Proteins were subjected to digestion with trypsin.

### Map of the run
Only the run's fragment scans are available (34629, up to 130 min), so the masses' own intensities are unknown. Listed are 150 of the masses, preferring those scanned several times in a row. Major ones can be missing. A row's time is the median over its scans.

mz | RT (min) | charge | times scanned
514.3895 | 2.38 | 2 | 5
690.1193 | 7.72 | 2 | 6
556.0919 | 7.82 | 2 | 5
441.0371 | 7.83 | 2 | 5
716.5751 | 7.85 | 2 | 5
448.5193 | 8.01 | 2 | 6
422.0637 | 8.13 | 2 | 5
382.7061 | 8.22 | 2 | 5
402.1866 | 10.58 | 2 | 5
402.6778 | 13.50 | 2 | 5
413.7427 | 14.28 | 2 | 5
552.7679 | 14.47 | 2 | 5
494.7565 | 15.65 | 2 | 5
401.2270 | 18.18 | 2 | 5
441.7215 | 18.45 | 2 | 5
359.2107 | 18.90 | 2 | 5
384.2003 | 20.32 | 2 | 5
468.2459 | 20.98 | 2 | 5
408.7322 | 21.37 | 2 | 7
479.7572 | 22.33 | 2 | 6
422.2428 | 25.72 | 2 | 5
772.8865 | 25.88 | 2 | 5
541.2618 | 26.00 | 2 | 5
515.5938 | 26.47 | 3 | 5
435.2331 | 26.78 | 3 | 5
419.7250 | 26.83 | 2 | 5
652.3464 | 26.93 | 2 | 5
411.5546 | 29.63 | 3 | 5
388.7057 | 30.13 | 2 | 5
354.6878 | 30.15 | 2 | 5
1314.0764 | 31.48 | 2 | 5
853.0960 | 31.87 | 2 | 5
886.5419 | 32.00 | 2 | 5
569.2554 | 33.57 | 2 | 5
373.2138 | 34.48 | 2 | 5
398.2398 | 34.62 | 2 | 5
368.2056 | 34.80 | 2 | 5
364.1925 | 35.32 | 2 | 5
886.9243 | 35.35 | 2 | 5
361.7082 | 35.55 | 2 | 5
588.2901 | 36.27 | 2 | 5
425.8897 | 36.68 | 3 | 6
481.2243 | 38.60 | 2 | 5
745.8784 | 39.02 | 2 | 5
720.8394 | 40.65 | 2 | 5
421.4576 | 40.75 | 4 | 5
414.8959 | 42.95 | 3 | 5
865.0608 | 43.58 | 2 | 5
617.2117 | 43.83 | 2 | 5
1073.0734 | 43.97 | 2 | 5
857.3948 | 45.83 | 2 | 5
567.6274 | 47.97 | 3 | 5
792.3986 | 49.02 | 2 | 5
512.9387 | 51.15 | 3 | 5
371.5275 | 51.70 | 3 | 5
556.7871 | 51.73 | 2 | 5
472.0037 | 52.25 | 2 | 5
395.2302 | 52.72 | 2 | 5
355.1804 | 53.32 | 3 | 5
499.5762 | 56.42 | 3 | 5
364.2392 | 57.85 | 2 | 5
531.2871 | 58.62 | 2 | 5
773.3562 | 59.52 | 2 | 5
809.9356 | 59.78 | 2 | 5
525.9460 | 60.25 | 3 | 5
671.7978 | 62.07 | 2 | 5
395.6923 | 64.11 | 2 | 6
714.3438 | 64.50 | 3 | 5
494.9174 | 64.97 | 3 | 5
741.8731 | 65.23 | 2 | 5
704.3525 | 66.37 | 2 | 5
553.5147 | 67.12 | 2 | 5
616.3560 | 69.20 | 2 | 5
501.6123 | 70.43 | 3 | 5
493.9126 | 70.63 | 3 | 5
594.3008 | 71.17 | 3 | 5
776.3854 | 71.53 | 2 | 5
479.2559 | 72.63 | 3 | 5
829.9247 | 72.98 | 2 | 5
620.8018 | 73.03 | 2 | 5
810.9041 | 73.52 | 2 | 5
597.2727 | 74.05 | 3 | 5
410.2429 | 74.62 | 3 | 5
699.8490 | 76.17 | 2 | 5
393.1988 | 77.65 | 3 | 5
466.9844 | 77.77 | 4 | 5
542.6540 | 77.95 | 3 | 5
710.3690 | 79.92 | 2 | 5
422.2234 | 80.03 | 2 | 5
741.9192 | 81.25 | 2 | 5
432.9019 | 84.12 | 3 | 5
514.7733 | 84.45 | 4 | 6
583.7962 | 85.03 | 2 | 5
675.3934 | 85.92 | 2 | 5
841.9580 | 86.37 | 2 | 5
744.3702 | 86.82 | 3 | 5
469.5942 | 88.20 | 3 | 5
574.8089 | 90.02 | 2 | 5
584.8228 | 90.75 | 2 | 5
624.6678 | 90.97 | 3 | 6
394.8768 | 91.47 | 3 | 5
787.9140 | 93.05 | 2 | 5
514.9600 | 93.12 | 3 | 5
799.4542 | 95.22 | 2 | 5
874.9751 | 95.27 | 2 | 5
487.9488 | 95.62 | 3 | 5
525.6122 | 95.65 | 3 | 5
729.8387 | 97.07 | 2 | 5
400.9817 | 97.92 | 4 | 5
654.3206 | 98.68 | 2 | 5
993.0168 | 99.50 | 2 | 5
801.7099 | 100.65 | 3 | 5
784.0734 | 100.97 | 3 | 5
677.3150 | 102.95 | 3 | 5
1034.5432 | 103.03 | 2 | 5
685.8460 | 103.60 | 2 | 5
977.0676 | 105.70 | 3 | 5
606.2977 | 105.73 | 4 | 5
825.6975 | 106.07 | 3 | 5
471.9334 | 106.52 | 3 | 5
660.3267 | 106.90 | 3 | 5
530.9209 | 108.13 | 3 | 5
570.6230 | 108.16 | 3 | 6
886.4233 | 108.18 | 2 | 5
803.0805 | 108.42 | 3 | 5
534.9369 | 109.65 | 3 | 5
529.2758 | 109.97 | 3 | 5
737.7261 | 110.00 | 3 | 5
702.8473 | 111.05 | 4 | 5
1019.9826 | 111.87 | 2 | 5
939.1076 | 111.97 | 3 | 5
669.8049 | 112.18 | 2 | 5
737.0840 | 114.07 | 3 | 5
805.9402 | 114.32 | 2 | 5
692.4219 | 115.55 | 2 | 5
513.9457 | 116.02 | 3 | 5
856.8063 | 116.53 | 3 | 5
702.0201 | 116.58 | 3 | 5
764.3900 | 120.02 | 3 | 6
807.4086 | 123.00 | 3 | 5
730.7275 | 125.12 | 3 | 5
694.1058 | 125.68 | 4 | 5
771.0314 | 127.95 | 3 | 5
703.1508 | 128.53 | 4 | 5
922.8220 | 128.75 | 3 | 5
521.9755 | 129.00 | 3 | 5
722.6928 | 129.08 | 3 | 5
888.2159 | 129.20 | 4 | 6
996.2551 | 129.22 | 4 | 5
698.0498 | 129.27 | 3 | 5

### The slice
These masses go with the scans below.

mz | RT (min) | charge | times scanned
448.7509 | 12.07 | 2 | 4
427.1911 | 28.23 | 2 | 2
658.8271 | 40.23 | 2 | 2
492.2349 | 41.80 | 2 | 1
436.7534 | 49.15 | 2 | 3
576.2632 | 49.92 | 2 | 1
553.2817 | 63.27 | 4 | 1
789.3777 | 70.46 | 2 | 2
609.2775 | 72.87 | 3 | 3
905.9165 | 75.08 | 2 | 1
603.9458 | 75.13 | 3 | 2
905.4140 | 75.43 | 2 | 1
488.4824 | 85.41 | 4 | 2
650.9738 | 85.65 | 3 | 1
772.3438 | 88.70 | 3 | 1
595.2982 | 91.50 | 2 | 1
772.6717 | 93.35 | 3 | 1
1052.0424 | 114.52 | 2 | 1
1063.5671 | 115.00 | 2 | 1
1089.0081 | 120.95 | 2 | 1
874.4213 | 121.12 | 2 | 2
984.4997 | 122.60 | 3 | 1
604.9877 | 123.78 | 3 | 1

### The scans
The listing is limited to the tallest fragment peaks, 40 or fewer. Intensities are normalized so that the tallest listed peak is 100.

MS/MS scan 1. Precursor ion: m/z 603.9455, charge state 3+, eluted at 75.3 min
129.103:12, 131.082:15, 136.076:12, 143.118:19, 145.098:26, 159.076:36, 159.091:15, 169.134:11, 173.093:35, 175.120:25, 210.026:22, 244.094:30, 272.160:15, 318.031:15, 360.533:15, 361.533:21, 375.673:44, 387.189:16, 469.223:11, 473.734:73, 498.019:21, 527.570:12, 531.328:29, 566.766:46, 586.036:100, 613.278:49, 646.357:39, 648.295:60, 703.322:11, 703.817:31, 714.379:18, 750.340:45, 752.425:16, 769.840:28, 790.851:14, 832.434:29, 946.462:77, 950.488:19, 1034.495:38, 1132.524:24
Putative peptide: TGLDQYGEPVHGSMYR
How sure: very high
Also possible: none close
What each peak is: y1 (175.120) | y3 (469.223) | y5 (613.278) | y6 (750.340) | y6++ (375.673) | y8 (946.462) | y8++ (473.734) | y10 (1132.524) | y10++ (566.766) | y11++ (648.295) | y13++ (769.840) | b2 (159.076) | b3 (272.160) | b4 (387.189) | y12-H2O++ (703.322) | y12-NH3++ (703.817) | a2 (131.082) | int. DQ (244.094) | Imm-Y (136.076)

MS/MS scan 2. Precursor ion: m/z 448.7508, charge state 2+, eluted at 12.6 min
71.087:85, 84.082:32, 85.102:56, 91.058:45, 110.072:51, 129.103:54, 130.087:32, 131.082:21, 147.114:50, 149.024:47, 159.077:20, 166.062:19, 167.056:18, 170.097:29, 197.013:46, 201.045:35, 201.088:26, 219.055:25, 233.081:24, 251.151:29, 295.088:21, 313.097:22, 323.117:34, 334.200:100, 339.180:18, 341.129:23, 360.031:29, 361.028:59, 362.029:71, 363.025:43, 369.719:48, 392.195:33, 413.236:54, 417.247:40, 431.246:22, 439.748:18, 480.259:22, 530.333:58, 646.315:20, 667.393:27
Putative peptide: ASAHLAAGAK
How sure: very high
Also possible: none close
What each peak is: y1 (147.114) | y5 (417.247) | y6 (530.333) | y7 (667.393) | y7++ (334.200) | y8++ (369.719) | y9++ (413.236) | b2 (159.077) | b5 (480.259) | y1-H2O (129.103) | y1-NH3 (130.087) | a2 (131.082) | precursor-H2O++ (439.748) | Imm-K-NH3 (84.082) | Imm-H (110.072)

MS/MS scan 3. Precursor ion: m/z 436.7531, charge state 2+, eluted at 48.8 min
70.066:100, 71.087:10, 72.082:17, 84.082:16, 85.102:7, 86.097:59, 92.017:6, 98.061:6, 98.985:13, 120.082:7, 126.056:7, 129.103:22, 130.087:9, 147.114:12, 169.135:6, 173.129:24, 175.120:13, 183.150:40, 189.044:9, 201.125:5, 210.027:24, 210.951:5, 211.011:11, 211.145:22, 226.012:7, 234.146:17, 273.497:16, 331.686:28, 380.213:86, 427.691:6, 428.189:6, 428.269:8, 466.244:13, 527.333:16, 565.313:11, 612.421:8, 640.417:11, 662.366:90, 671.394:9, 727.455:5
Putative peptide: LPPVGYAR
How sure: very high
Also possible: none close
What each peak is: y1 (175.120) | y4 (466.244) | y5 (565.313) | y6 (662.366) | y6++ (331.686) | y7++ (380.213) | b2 (211.145) | a2 (183.150) | Imm-P (70.066) | Imm-V (72.082) | Imm-L/I (86.097)

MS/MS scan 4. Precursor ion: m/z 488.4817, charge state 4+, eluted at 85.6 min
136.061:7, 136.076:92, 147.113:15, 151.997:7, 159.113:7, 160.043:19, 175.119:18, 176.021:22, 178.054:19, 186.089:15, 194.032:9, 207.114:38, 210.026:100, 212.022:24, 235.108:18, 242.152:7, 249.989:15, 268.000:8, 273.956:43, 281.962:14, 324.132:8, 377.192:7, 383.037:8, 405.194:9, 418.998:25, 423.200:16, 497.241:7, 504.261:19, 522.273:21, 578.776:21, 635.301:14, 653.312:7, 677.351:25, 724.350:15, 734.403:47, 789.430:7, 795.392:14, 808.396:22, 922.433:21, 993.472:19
Putative peptide: EGHVVMAAYANMSDEAKK
How sure: very high
Also possible: none close
What each peak is: y1 (147.113) | y6 (677.351) | y7 (808.396) | y8 (922.433) | y9 (993.472) | y9++ (497.241) | y10++ (578.776) | b3 (324.132) | b4 (423.200) | b5 (522.273) | b6 (653.312) | b7 (724.350) | b8 (795.392) | b4-H2O (405.194) | b5-H2O (504.261) | b6-H2O (635.301) | int. AN (186.089) | int. AY-CO (207.114) | int. AY (235.108) | Imm-Y (136.076)

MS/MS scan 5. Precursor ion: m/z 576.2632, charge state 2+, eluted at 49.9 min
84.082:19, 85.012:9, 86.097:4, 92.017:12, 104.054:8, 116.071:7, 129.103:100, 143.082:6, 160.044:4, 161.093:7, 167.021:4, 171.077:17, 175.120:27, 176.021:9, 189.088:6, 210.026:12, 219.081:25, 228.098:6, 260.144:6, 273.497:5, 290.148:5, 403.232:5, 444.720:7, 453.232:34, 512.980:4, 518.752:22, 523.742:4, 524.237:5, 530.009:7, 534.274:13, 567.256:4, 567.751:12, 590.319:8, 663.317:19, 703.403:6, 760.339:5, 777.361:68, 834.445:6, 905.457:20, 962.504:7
Putative peptide: DMKNEMIDR
How sure: very high
Also possible: none close
What each peak is: y1 (175.120) | y2 (290.148) | y3 (403.232) | y4 (534.274) | y5 (663.317) | y6 (777.361) | y7 (905.457) | y7++ (453.232) | y8++ (518.752) | y6-NH3 (760.339) | y7-NH3++ (444.720) | a2 (219.081) | precursor-H2O++ (567.256) | precursor-NH3++ (567.751) | int. MK (260.144) | Imm-K-NH3 (84.082) | Imm-L/I (86.097) | Imm-M (104.054)

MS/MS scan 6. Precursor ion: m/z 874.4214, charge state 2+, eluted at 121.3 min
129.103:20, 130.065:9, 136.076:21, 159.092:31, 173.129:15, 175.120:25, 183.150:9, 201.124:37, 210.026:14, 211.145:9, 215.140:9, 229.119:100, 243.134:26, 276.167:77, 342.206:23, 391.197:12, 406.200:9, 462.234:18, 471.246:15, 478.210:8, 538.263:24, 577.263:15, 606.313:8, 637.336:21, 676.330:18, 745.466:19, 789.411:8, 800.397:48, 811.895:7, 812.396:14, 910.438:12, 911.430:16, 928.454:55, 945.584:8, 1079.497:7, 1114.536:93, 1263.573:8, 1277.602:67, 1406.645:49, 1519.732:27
Putative peptide: VEIEYWQYVFDTR
How sure: very high
Also possible: none close
What each peak is: y1 (175.120) | y2 (276.167) | y3 (391.197) | y4 (538.263) | y5 (637.336) | y6 (800.397) | y7 (928.454) | y8 (1114.536) | y9 (1277.602) | y10 (1406.645) | y11 (1519.732) | b2 (229.119) | b3 (342.206) | b4 (471.246) | y7-H2O (910.438) | y7-NH3 (911.430) | a2 (201.124) | int. EI-CO (215.140) | int. EI (243.134) | int. IEY (406.200) | int. YWQ (478.210) | Imm-Y (136.076) | Imm-W (159.092)

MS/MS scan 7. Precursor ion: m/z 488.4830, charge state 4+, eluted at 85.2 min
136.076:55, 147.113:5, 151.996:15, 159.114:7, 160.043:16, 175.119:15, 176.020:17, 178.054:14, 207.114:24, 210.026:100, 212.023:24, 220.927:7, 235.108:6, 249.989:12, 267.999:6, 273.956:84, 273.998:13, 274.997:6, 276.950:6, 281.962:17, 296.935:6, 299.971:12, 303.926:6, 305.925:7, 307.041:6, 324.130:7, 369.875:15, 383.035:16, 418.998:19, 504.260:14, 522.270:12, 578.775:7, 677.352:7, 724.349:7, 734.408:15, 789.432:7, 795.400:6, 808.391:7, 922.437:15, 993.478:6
Same precursor as scan 4 and at about the same time. Recurring here: scan 4's b7, b8, y1, y6, y7, y8, y9 and y10++.
Putative peptide: EGHVVMAAYANMSDEAKK
How sure: very high
Also possible: none close
What each peak is: y1 (147.113) | y6 (677.352) | y7 (808.391) | y8 (922.437) | y9 (993.478) | y10++ (578.775) | b3 (324.130) | b5 (522.270) | b7 (724.349) | b8 (795.400) | b5-H2O (504.260) | Imm-Y (136.076)

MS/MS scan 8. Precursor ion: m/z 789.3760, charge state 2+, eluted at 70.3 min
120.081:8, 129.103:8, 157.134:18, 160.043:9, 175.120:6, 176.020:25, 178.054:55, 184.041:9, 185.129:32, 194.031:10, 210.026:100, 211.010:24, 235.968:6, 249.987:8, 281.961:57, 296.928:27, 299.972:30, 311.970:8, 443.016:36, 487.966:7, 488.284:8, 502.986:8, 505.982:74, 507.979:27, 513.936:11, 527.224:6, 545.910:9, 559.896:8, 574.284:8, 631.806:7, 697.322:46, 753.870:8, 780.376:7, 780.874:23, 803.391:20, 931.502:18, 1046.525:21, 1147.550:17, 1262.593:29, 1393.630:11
Putative peptide: ALMDTDKDAEEIAR
How sure: very high
Also possible: none close
What each peak is: y1 (175.120) | y4 (488.284) | y7 (803.391) | y8 (931.502) | y9 (1046.525) | y10 (1147.550) | y10++ (574.284) | y11 (1262.593) | y11++ (631.806) | y12 (1393.630) | y12++ (697.322) | y13++ (753.870) | b2 (185.129) | a2 (157.134) | precursor-H2O++ (780.376) | precursor-NH3++ (780.874)

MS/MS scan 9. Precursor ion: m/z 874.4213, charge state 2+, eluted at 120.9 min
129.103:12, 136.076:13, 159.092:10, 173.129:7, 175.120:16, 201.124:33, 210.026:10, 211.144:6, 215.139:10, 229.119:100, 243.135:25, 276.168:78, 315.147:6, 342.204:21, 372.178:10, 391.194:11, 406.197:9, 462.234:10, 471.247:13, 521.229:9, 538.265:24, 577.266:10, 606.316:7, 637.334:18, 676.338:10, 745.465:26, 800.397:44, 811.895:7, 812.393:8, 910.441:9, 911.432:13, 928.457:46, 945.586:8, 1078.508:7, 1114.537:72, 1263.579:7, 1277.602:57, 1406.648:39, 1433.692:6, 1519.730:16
Same precursor as scan 6 and at about the same time. Shared peaks include scan 6's y4, y5, y6, y7, y8, y9, y10 and y11.
Putative peptide: VEIEYWQYVFDTR
How sure: very high
Also possible: none close
What each peak is: y1 (175.120) | y2 (276.168) | y3 (391.194) | y4 (538.265) | y5 (637.334) | y6 (800.397) | y7 (928.457) | y8 (1114.537) | y9 (1277.602) | y10 (1406.648) | y11 (1519.730) | b2 (229.119) | b3 (342.204) | b4 (471.247) | y7-H2O (910.441) | y7-NH3 (911.432) | a2 (201.124) | int. EI-CO (215.139) | int. EI (243.135) | int. WQ (315.147) | int. EIE (372.178) | int. IEY (406.197) | Imm-Y (136.076) | Imm-W (159.092)

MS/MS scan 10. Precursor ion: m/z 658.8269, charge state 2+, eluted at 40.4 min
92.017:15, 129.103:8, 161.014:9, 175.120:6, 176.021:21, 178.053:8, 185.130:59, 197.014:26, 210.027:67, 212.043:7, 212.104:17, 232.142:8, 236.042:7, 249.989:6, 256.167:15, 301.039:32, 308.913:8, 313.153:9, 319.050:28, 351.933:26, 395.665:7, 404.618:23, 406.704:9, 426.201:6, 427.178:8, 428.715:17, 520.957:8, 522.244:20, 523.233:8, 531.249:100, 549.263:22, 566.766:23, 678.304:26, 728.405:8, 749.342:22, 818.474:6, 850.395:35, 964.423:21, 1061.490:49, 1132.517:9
Putative peptide: LAAPNTAETSEGR
How sure: very high
Also possible: none close
What each peak is: y1 (175.120) | y2 (232.142) | y5 (549.263) | y6 (678.304) | y7 (749.342) | y8 (850.395) | y9 (964.423) | y10 (1061.490) | y10++ (531.249) | y11 (1132.517) | y11++ (566.766) | b2 (185.130) | b3 (256.167) | y10-H2O++ (522.244) | int. PN (212.104) | int. PNT (313.153)

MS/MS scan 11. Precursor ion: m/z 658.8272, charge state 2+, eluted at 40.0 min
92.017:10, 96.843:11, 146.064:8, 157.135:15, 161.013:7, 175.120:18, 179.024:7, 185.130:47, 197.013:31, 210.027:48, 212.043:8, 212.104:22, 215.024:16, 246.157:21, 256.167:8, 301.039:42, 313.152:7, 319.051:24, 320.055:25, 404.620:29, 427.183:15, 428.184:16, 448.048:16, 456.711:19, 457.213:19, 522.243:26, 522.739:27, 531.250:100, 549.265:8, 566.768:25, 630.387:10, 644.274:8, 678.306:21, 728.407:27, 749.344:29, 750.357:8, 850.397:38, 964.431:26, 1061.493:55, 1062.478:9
Same precursor as scan 10 and at about the same time. Recurring here: scan 10's y5, y6, y7, y8, y9, y10, y10++ and y11++.
Putative peptide: LAAPNTAETSEGR
How sure: very high
Also possible: none close
What each peak is: y1 (175.120) | y5 (549.265) | y6 (678.306) | y7 (749.344) | y8 (850.397) | y9 (964.431) | y10 (1061.493) | y10++ (531.250) | y11++ (566.768) | b2 (185.130) | b3 (256.167) | y10-H2O++ (522.243) | y10-NH3++ (522.739) | a2 (157.135) | int. PN (212.104) | int. PNT (313.152)

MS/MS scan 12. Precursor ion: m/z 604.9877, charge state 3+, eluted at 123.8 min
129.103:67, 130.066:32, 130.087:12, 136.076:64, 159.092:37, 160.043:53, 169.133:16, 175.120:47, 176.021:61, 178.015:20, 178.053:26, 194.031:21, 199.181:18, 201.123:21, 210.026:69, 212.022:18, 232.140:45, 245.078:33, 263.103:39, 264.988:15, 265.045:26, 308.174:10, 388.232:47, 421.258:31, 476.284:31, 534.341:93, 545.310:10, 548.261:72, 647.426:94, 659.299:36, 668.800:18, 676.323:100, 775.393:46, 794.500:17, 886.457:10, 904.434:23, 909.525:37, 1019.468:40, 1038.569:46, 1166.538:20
Putative peptide: HGLLLIFDEVQC(+57.02)GVGR
How sure: very high
Also possible: none close
What each peak is: y1 (175.120) | y2 (232.140) | y4 (388.232) | y5 (548.261) | y6 (676.323) | y7 (775.393) | y8 (904.434) | y9 (1019.468) | y10 (1166.538) | b3 (308.174) | b4 (421.258) | b5 (534.341) | b6 (647.426) | b7 (794.500) | b8 (909.525) | b9 (1038.569) | y6-NH3 (659.299) | int. DE (245.078) | int. FD (263.103)

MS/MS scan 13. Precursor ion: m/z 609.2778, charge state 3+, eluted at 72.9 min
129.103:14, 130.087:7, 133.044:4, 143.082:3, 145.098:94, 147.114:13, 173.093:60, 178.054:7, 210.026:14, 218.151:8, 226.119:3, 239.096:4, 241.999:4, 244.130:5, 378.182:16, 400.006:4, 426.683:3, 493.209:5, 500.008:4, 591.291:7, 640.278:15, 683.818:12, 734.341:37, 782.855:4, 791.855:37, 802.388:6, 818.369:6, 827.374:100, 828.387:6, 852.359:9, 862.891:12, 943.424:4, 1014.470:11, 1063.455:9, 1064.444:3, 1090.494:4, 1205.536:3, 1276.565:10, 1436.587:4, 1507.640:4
Putative peptide: TAADTFRPNPDFDC(+57.02)AK
How sure: very high
Also possible: none close
What each peak is: y1 (147.114) | y2 (218.151) | y3 (378.182) | y4 (493.209) | y5 (640.278) | y7 (852.359) | y7++ (426.683) | y9 (1063.455) | y11++ (683.818) | y12++ (734.341) | y13++ (791.855) | y14++ (827.374) | y15++ (862.891) | b2 (173.093) | b3 (244.130) | y1-H2O (129.103) | y1-NH3 (130.087) | y13-H2O++ (782.855) | y14-H2O++ (818.369) | b3-H2O (226.119) | a2 (145.098) | int. AA (143.082) | Imm-C(cam) (133.044)

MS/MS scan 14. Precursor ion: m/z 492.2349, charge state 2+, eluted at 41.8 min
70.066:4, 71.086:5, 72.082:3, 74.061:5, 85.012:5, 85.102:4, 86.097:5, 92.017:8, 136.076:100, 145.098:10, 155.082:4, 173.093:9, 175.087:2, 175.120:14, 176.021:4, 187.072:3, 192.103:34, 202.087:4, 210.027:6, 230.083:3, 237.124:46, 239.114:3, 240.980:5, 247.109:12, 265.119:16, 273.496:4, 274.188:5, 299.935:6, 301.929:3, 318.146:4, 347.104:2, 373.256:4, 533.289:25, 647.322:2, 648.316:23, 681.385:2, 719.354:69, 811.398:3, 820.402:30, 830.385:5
Putative peptide: YTADC(+57.02)VVR
How sure: very high
Also possible: none close
What each peak is: y1 (175.120) | y2 (274.188) | y3 (373.256) | y4 (533.289) | y5 (648.316) | y6 (719.354) | y7 (820.402) | b2 (265.119) | b2-H2O (247.109) | b3-H2O (318.146) | a2 (237.124) | int. TA-CO (145.098) | int. TA-H2O (155.082) | int. TA (173.093) | int. AD (187.072) | int. ADC(+57.02) (347.104) | Imm-V (72.082) | Imm-T (74.061) | Imm-Y (136.076)

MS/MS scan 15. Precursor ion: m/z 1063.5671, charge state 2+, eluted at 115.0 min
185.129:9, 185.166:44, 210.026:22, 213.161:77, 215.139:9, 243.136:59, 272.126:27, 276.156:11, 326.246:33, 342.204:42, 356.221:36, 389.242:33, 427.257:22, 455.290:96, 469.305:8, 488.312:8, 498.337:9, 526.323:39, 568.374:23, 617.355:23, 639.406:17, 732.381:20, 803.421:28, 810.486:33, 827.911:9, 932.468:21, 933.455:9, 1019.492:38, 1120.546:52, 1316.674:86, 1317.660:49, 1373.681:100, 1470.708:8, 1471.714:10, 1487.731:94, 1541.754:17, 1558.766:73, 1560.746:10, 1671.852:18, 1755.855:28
Putative peptide: IVLELANGPVTSEADEVLEK
How sure: very high
Also possible: none close
What each peak is: y2 (276.156) | y3 (389.242) | y4 (488.312) | y5 (617.355) | y6 (732.381) | y7 (803.421) | y8 (932.468) | y9 (1019.492) | y10 (1120.546) | y12 (1316.674) | y13 (1373.681) | y14 (1487.731) | y15 (1558.766) | y16 (1671.852) | b2 (213.161) | b3 (326.246) | b4 (455.290) | b5 (568.374) | b6 (639.406) | b8 (810.486) | y14-NH3 (1470.708) | y15-NH3 (1541.754) | y16-NH3++ (827.911) | a2 (185.166) | int. LA (185.129) | int. LE-CO (215.139) | int. LE (243.136) | int. VLE (342.204) | int. LEL (356.221) | int. LELA (427.257) | y14-NH3 isotope (1471.714)

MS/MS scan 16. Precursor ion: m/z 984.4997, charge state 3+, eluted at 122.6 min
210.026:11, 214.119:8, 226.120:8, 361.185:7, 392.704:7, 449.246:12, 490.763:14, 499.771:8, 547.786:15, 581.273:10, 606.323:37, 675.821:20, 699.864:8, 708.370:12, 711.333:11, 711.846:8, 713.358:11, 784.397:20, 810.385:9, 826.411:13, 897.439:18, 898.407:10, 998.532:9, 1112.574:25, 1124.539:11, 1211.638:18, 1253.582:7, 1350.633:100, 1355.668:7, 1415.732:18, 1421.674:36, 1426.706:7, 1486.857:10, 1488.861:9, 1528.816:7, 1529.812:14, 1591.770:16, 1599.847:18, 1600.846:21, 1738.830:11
Putative peptide: RAEAVADALTNVFGIAPENLSTQGYGER via the M+2 peak
How sure: very high
Also possible: none close
What each peak is: y3 (361.185) | y5 (581.273) | y7 (810.385) | y10 (1124.539) | y11 (1253.582) | y12 (1350.633) | y12++ (675.821) | y13 (1421.674) | y13++ (711.333) | y15 (1591.770) | y16 (1738.830) | b7 (713.358) | b8 (784.397) | b8++ (392.704) | b9++ (449.246) | b10 (998.532) | b10++ (499.771) | b11 (1112.574) | b12 (1211.638) | b12++ (606.323) | b14 (1415.732) | b14++ (708.370) | b15 (1528.816) | b16 (1599.847) | b10-H2O++ (490.763) | b11-H2O++ (547.786) | b14-NH3++ (699.864) | int. NV (214.119) | b15 isotope (1529.812) | b16 isotope (1600.846)

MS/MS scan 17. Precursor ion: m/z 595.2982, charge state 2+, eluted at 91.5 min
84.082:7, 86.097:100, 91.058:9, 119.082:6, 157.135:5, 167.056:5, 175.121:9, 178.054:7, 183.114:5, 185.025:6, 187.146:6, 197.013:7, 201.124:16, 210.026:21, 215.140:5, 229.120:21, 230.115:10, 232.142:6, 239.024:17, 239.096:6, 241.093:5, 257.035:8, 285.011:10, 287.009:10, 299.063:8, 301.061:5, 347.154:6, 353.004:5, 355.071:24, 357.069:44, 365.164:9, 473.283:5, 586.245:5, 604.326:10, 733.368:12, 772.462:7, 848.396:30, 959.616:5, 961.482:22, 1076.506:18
Putative peptide: IDIDEMQLGR
How sure: very high
Also possible: none close
What each peak is: y1 (175.121) | y2 (232.142) | y4 (473.283) | y5 (604.326) | y6 (733.368) | y7 (848.396) | y8 (961.482) | y9 (1076.506) | b2 (229.120) | a2 (201.124) | Imm-L/I (86.097)

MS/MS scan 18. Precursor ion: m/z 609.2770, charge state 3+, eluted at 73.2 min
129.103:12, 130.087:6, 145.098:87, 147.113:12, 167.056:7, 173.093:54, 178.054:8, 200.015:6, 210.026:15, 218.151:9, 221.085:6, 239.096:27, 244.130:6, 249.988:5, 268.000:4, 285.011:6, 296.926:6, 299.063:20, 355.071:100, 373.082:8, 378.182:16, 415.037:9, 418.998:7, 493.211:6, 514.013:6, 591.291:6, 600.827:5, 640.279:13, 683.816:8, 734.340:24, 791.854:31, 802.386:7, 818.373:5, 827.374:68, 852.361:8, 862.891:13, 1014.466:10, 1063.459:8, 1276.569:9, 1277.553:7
Same precursor as scan 13 and at about the same time. Shared peaks include that scan's y5, y7, y9, y11++, y12++, y13++, y14++ and y15++.
Putative peptide: TAADTFRPNPDFDC(+57.02)AK
How sure: very high
Also possible: none close
What each peak is: y1 (147.113) | y2 (218.151) | y3 (378.182) | y4 (493.211) | y5 (640.279) | y7 (852.361) | y9 (1063.459) | y11++ (683.816) | y12++ (734.340) | y13++ (791.854) | y14++ (827.374) | y15++ (862.891) | b2 (173.093) | b3 (244.130) | y1-H2O (129.103) | y1-NH3 (130.087) | y14-H2O++ (818.373) | a2 (145.098)

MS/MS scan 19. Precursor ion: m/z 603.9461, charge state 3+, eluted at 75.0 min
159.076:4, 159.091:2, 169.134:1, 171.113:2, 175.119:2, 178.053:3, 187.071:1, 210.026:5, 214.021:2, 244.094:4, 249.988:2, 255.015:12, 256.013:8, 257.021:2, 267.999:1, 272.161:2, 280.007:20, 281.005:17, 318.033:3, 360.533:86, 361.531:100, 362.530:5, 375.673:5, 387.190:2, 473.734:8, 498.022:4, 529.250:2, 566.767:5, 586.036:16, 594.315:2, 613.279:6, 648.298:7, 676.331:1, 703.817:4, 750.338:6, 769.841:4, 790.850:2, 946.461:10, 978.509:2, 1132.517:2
Same precursor as scan 1 and at about the same time. Recurring here: that scan's y6, y6++, y8, y8++, y10, y10++, y11++ and y13++.
Putative peptide: TGLDQYGEPVHGSMYR
How sure: very high
Also possible: none close
What each peak is: y1 (175.119) | y5 (613.279) | y6 (750.338) | y6++ (375.673) | y8 (946.461) | y8++ (473.734) | y10 (1132.517) | y10++ (566.767) | y11++ (648.298) | y13++ (769.841) | b2 (159.076) | b3 (272.161) | b4 (387.190) | y9-H2O++ (529.250) | y12-NH3++ (703.817)

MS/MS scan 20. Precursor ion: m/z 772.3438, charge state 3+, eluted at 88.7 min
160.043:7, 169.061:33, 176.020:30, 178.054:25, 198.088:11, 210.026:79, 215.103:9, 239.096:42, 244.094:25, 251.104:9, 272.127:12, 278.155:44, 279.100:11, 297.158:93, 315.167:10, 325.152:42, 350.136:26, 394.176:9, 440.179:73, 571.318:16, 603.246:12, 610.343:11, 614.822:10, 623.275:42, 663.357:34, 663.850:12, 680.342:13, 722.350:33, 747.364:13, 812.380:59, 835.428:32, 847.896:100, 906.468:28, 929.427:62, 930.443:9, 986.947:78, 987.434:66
Putative peptide: EGGVDYAMDDNNKALVTDEMK
How sure: very high
Also possible: none close
What each peak is: y2 (278.155) | y5 (623.275) | y6 (722.350) | y7 (835.428) | y8 (906.468) | y14++ (812.380) | y15++ (847.896) | y16++ (929.427) | y17++ (986.947) | b3 (244.094) | y12-H2O++ (680.342) | b2-H2O (169.061) | b4-H2O (325.152) | b5-H2O (440.179) | b6-H2O (603.246) | int. VD (215.103) | int. DY-CO (251.104) | int. GVD (272.127) | int. DY (279.100) | int. DYA (350.136)

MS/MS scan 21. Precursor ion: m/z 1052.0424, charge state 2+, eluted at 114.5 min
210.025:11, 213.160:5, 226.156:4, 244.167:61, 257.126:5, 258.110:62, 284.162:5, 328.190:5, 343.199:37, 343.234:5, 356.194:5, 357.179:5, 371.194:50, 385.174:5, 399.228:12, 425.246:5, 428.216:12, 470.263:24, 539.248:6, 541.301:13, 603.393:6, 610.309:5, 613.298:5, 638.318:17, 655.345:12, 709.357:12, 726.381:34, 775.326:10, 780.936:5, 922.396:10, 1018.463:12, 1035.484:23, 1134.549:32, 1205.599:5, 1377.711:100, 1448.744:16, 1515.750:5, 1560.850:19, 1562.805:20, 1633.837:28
Putative peptide: AADIVANAPATDENFFLVPK
How sure: high
Also possible: none close
What each peak is: y2 (244.167) | y3 (343.234) | y5 (603.393) | y12 (1377.711) | y13 (1448.744) | y14 (1562.805) | y15 (1633.837) | b3 (258.110) | b4 (371.194) | b5 (470.263) | b6 (541.301) | b7 (655.345) | b8 (726.381) | y2-H2O (226.156) | b7-NH3 (638.318) | b8-NH3 (709.357) | a4 (343.199) | int. IV (213.160) | int. ANA (257.126) | int. DIV (328.190) | int. VANA (356.194) | int. PATD (385.174) | int. ADIV (399.228)

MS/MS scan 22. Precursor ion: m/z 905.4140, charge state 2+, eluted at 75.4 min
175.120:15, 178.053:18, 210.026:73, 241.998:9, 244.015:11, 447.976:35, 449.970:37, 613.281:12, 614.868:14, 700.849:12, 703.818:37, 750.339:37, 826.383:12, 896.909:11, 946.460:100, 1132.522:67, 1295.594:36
Same neutral mass as scan 1, in a different charge state and at about the same time. Recurring here: that scan's y1, y5, y6, y8 and y10.
Putative peptide: TGLDQYGEPVHGSMYR
How sure: high
Also possible: none close
What each peak is: y1 (175.120) | y5 (613.281) | y6 (750.339) | y8 (946.460) | y10 (1132.522) | y11 (1295.594) | y14++ (826.383) | y12-NH3++ (703.818) | precursor-NH3++ (896.909)

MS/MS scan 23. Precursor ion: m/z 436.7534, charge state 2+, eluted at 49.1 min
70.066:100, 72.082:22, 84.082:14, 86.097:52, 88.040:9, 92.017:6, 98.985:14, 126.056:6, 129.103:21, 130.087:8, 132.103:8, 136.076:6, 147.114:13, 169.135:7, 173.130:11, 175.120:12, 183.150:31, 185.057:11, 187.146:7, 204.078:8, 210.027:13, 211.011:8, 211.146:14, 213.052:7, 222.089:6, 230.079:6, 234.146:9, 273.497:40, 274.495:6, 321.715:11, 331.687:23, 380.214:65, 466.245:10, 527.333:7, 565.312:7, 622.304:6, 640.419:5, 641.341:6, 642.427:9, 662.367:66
The same precursor as scan 3 and at about the same time. Recurring here: scan 3's b2, y1, y4, y5, y6, y6++ and y7++.
Putative peptide: LPPVGYAR
How sure: very high
Also possible: none close
What each peak is: y1 (175.120) | y4 (466.245) | y5 (565.312) | y6 (662.367) | y6++ (331.687) | y7++ (380.214) | b2 (211.146) | a2 (183.150) | Imm-P (70.066) | Imm-V (72.082) | Imm-L/I (86.097) | Imm-Y (136.076)

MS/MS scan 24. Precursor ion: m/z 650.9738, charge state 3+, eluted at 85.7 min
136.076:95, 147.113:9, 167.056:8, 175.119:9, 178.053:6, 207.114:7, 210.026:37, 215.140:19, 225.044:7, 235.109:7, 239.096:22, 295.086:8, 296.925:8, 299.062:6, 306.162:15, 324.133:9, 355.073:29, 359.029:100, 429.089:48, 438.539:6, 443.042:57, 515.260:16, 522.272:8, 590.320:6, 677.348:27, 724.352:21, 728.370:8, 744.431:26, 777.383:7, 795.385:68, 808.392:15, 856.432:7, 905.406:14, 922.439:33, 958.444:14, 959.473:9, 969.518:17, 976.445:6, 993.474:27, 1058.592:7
The same neutral mass as scan 4, at another charge and at about the same time. Recurring here: scan 4's b5, b7, b8, y1, y6, y7, y8 and y9.
Putative peptide: EGHVVMAAYANMSDEAKK
How sure: very high
Also possible: none close
What each peak is: y1 (147.113) | y5 (590.320) | y6 (677.348) | y7 (808.392) | y8 (922.439) | y9 (993.474) | b3 (324.133) | b5 (522.272) | b7 (724.352) | b8 (795.385) | b9 (958.444) | y8-NH3 (905.406) | y9-NH3 (976.445) | b8-H2O (777.383) | int. AY-CO (207.114) | int. AY (235.109) | Imm-Y (136.076)

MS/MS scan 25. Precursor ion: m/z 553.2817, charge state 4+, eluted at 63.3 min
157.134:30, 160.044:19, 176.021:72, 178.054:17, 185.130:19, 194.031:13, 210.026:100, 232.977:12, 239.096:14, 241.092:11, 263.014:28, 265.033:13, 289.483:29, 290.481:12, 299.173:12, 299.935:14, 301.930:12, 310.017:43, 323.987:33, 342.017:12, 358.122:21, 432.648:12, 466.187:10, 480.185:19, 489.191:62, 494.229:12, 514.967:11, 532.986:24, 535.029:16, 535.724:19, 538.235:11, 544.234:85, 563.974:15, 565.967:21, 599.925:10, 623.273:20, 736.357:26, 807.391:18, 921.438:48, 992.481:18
Putative peptide: unassigned

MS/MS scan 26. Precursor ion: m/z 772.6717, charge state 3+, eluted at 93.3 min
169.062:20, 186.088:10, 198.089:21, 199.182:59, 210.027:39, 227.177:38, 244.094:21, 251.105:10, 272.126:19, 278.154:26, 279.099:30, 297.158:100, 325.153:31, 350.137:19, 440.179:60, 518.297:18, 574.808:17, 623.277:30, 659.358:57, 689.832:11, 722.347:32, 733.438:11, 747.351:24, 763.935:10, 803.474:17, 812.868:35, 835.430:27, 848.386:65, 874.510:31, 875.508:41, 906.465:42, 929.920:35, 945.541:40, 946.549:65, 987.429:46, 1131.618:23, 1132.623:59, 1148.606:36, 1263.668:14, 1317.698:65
Relative to scan 20, the neutral mass is about 0.98 Da heavier. Recurring here: scan 20's b3, y2, y5, y6, y7 and y8. Moved by the same mass, divided by the ion's charge: that scan's y14++ to 812.868, y15++ to 848.386, y16++ to 929.920, y17++ to 987.429.
Putative peptide: EGGVDYAMDDN(+0.98)NKALVTDEMK
How sure: high
Also possible: none close
What each peak is: y2 (278.154) | y5 (623.277) | y6 (722.347) | y7 (835.430) | y8 (906.465) | y10 (1148.606) | y10++ (574.808) | y12++ (689.832) | y13++ (747.351) | y14++ (812.868) | y15++ (848.386) | y16++ (929.920) | y17++ (987.429) | b3 (244.094) | b2-H2O (169.062) | b4-H2O (325.153) | b5-H2O (440.179) | int. DY-CO (251.105) | int. GVD (272.126) | int. DY (279.099) | int. DYA (350.137)

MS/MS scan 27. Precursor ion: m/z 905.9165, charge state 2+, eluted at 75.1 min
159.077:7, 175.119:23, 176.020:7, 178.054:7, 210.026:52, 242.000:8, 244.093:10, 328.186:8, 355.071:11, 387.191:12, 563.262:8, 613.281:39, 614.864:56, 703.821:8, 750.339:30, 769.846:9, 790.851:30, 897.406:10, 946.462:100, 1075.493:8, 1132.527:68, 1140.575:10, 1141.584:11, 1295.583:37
Putative peptide: TGLDQYGEPVHGSMYR via the M+1 peak
How sure: very high
Also possible: none close
What each peak is: y1 (175.119) | y5 (613.281) | y6 (750.339) | y8 (946.462) | y9 (1075.493) | y10 (1132.527) | y11 (1295.583) | y13++ (769.846) | b2 (159.077) | b4 (387.191) | y12-NH3++ (703.821) | int. DQ (244.093)

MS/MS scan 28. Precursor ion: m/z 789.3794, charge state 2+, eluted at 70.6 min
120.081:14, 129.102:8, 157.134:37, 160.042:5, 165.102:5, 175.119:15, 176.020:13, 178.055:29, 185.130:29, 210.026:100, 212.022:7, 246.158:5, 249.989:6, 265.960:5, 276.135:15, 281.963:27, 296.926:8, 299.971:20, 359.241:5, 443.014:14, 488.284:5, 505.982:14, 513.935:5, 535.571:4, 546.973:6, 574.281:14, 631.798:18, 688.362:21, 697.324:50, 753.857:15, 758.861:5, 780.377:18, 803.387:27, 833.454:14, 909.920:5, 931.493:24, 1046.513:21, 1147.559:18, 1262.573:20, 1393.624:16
Same precursor as scan 8 and at about the same time. The peaks in common include that scan's y9, y10, y10++, y11, y11++, y12, y12++ and y13++.
Putative peptide: ALMDTDKDAEEIAR
How sure: very high
Also possible: none close
What each peak is: y1 (175.119) | y2 (246.158) | y3 (359.241) | y4 (488.284) | y6 (688.362) | y7 (803.387) | y8 (931.493) | y9 (1046.513) | y10 (1147.559) | y10++ (574.281) | y11 (1262.573) | y11++ (631.798) | y12 (1393.624) | y12++ (697.324) | y13++ (753.857) | b2 (185.130) | a2 (157.134) | precursor-H2O++ (780.377)

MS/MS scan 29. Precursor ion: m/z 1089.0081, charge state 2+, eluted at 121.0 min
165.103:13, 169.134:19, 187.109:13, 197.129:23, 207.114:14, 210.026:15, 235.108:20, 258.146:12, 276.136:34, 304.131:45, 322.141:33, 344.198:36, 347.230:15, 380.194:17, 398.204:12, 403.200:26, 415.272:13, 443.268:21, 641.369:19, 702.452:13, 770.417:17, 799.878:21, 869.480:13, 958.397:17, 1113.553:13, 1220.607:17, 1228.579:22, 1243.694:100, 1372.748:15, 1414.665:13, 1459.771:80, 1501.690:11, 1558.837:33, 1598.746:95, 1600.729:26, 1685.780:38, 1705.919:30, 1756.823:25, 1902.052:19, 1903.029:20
Putative peptide: AYSVASPSWDDEVEFFSIK
How sure: very high
Also possible: none close
What each peak is: y3 (347.230) | y5 (641.369) | y6 (770.417) | y7 (869.480) | y9 (1113.553) | y10 (1228.579) | y11 (1414.665) | y12 (1501.690) | y13 (1598.746) | y13++ (799.878) | y14 (1685.780) | y15 (1756.823) | b2 (235.108) | b3 (322.141) | b3-H2O (304.131) | b4-H2O (403.200) | a2 (207.114) | int. SV (187.109) | int. SVA (258.146)
Probably co-isolated: FQPVFVSEPTVEDTISILR (2+, m/z 1089.08): b2 (276.136) | y6 (702.452) | y11 (1243.694) | y12 (1372.748) | y13 (1459.771) | y14 (1558.837) | y15 (1705.919)

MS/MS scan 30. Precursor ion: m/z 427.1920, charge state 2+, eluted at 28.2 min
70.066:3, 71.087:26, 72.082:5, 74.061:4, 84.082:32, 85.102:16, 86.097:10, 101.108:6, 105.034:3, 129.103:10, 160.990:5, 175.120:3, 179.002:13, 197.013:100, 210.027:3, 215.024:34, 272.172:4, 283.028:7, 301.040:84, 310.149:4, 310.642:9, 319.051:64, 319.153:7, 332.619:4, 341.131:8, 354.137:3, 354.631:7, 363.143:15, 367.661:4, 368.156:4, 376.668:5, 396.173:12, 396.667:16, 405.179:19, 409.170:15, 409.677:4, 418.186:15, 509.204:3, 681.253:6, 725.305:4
Putative peptide: no peptide assigned

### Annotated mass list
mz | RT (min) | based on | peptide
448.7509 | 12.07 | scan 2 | ASAHLAAGAK
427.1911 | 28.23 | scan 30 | unknown
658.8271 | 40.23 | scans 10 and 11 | LAAPNTAETSEGR
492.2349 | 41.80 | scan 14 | YTADC(+57.02)VVR
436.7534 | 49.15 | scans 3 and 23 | LPPVGYAR
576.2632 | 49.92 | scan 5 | DMKNEMIDR
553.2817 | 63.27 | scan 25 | unknown
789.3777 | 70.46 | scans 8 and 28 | ALMDTDKDAEEIAR
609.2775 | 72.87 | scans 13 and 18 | TAADTFRPNPDFDC(+57.02)AK
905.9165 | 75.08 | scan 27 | TGLDQYGEPVHGSMYR via the M+1 peak
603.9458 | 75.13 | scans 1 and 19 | TGLDQYGEPVHGSMYR
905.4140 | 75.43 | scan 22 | TGLDQYGEPVHGSMYR
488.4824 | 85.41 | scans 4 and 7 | EGHVVMAAYANMSDEAKK
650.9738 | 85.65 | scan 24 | EGHVVMAAYANMSDEAKK
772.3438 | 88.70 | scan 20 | EGGVDYAMDDNNKALVTDEMK
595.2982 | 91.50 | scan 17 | IDIDEMQLGR
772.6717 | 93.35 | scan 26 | EGGVDYAMDDN(+0.98)NKALVTDEMK
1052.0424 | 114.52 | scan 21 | AADIVANAPATDENFFLVPK
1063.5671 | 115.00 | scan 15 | IVLELANGPVTSEADEVLEK
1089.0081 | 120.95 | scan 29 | AYSVASPSWDDEVEFFSIK
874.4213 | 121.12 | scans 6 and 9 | VEIEYWQYVFDTR
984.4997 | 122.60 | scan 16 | RAEAVADALTNVFGIAPENLSTQGYGER via the M+2 peak
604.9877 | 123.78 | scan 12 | HGLLLIFDEVQC(+57.02)GVGR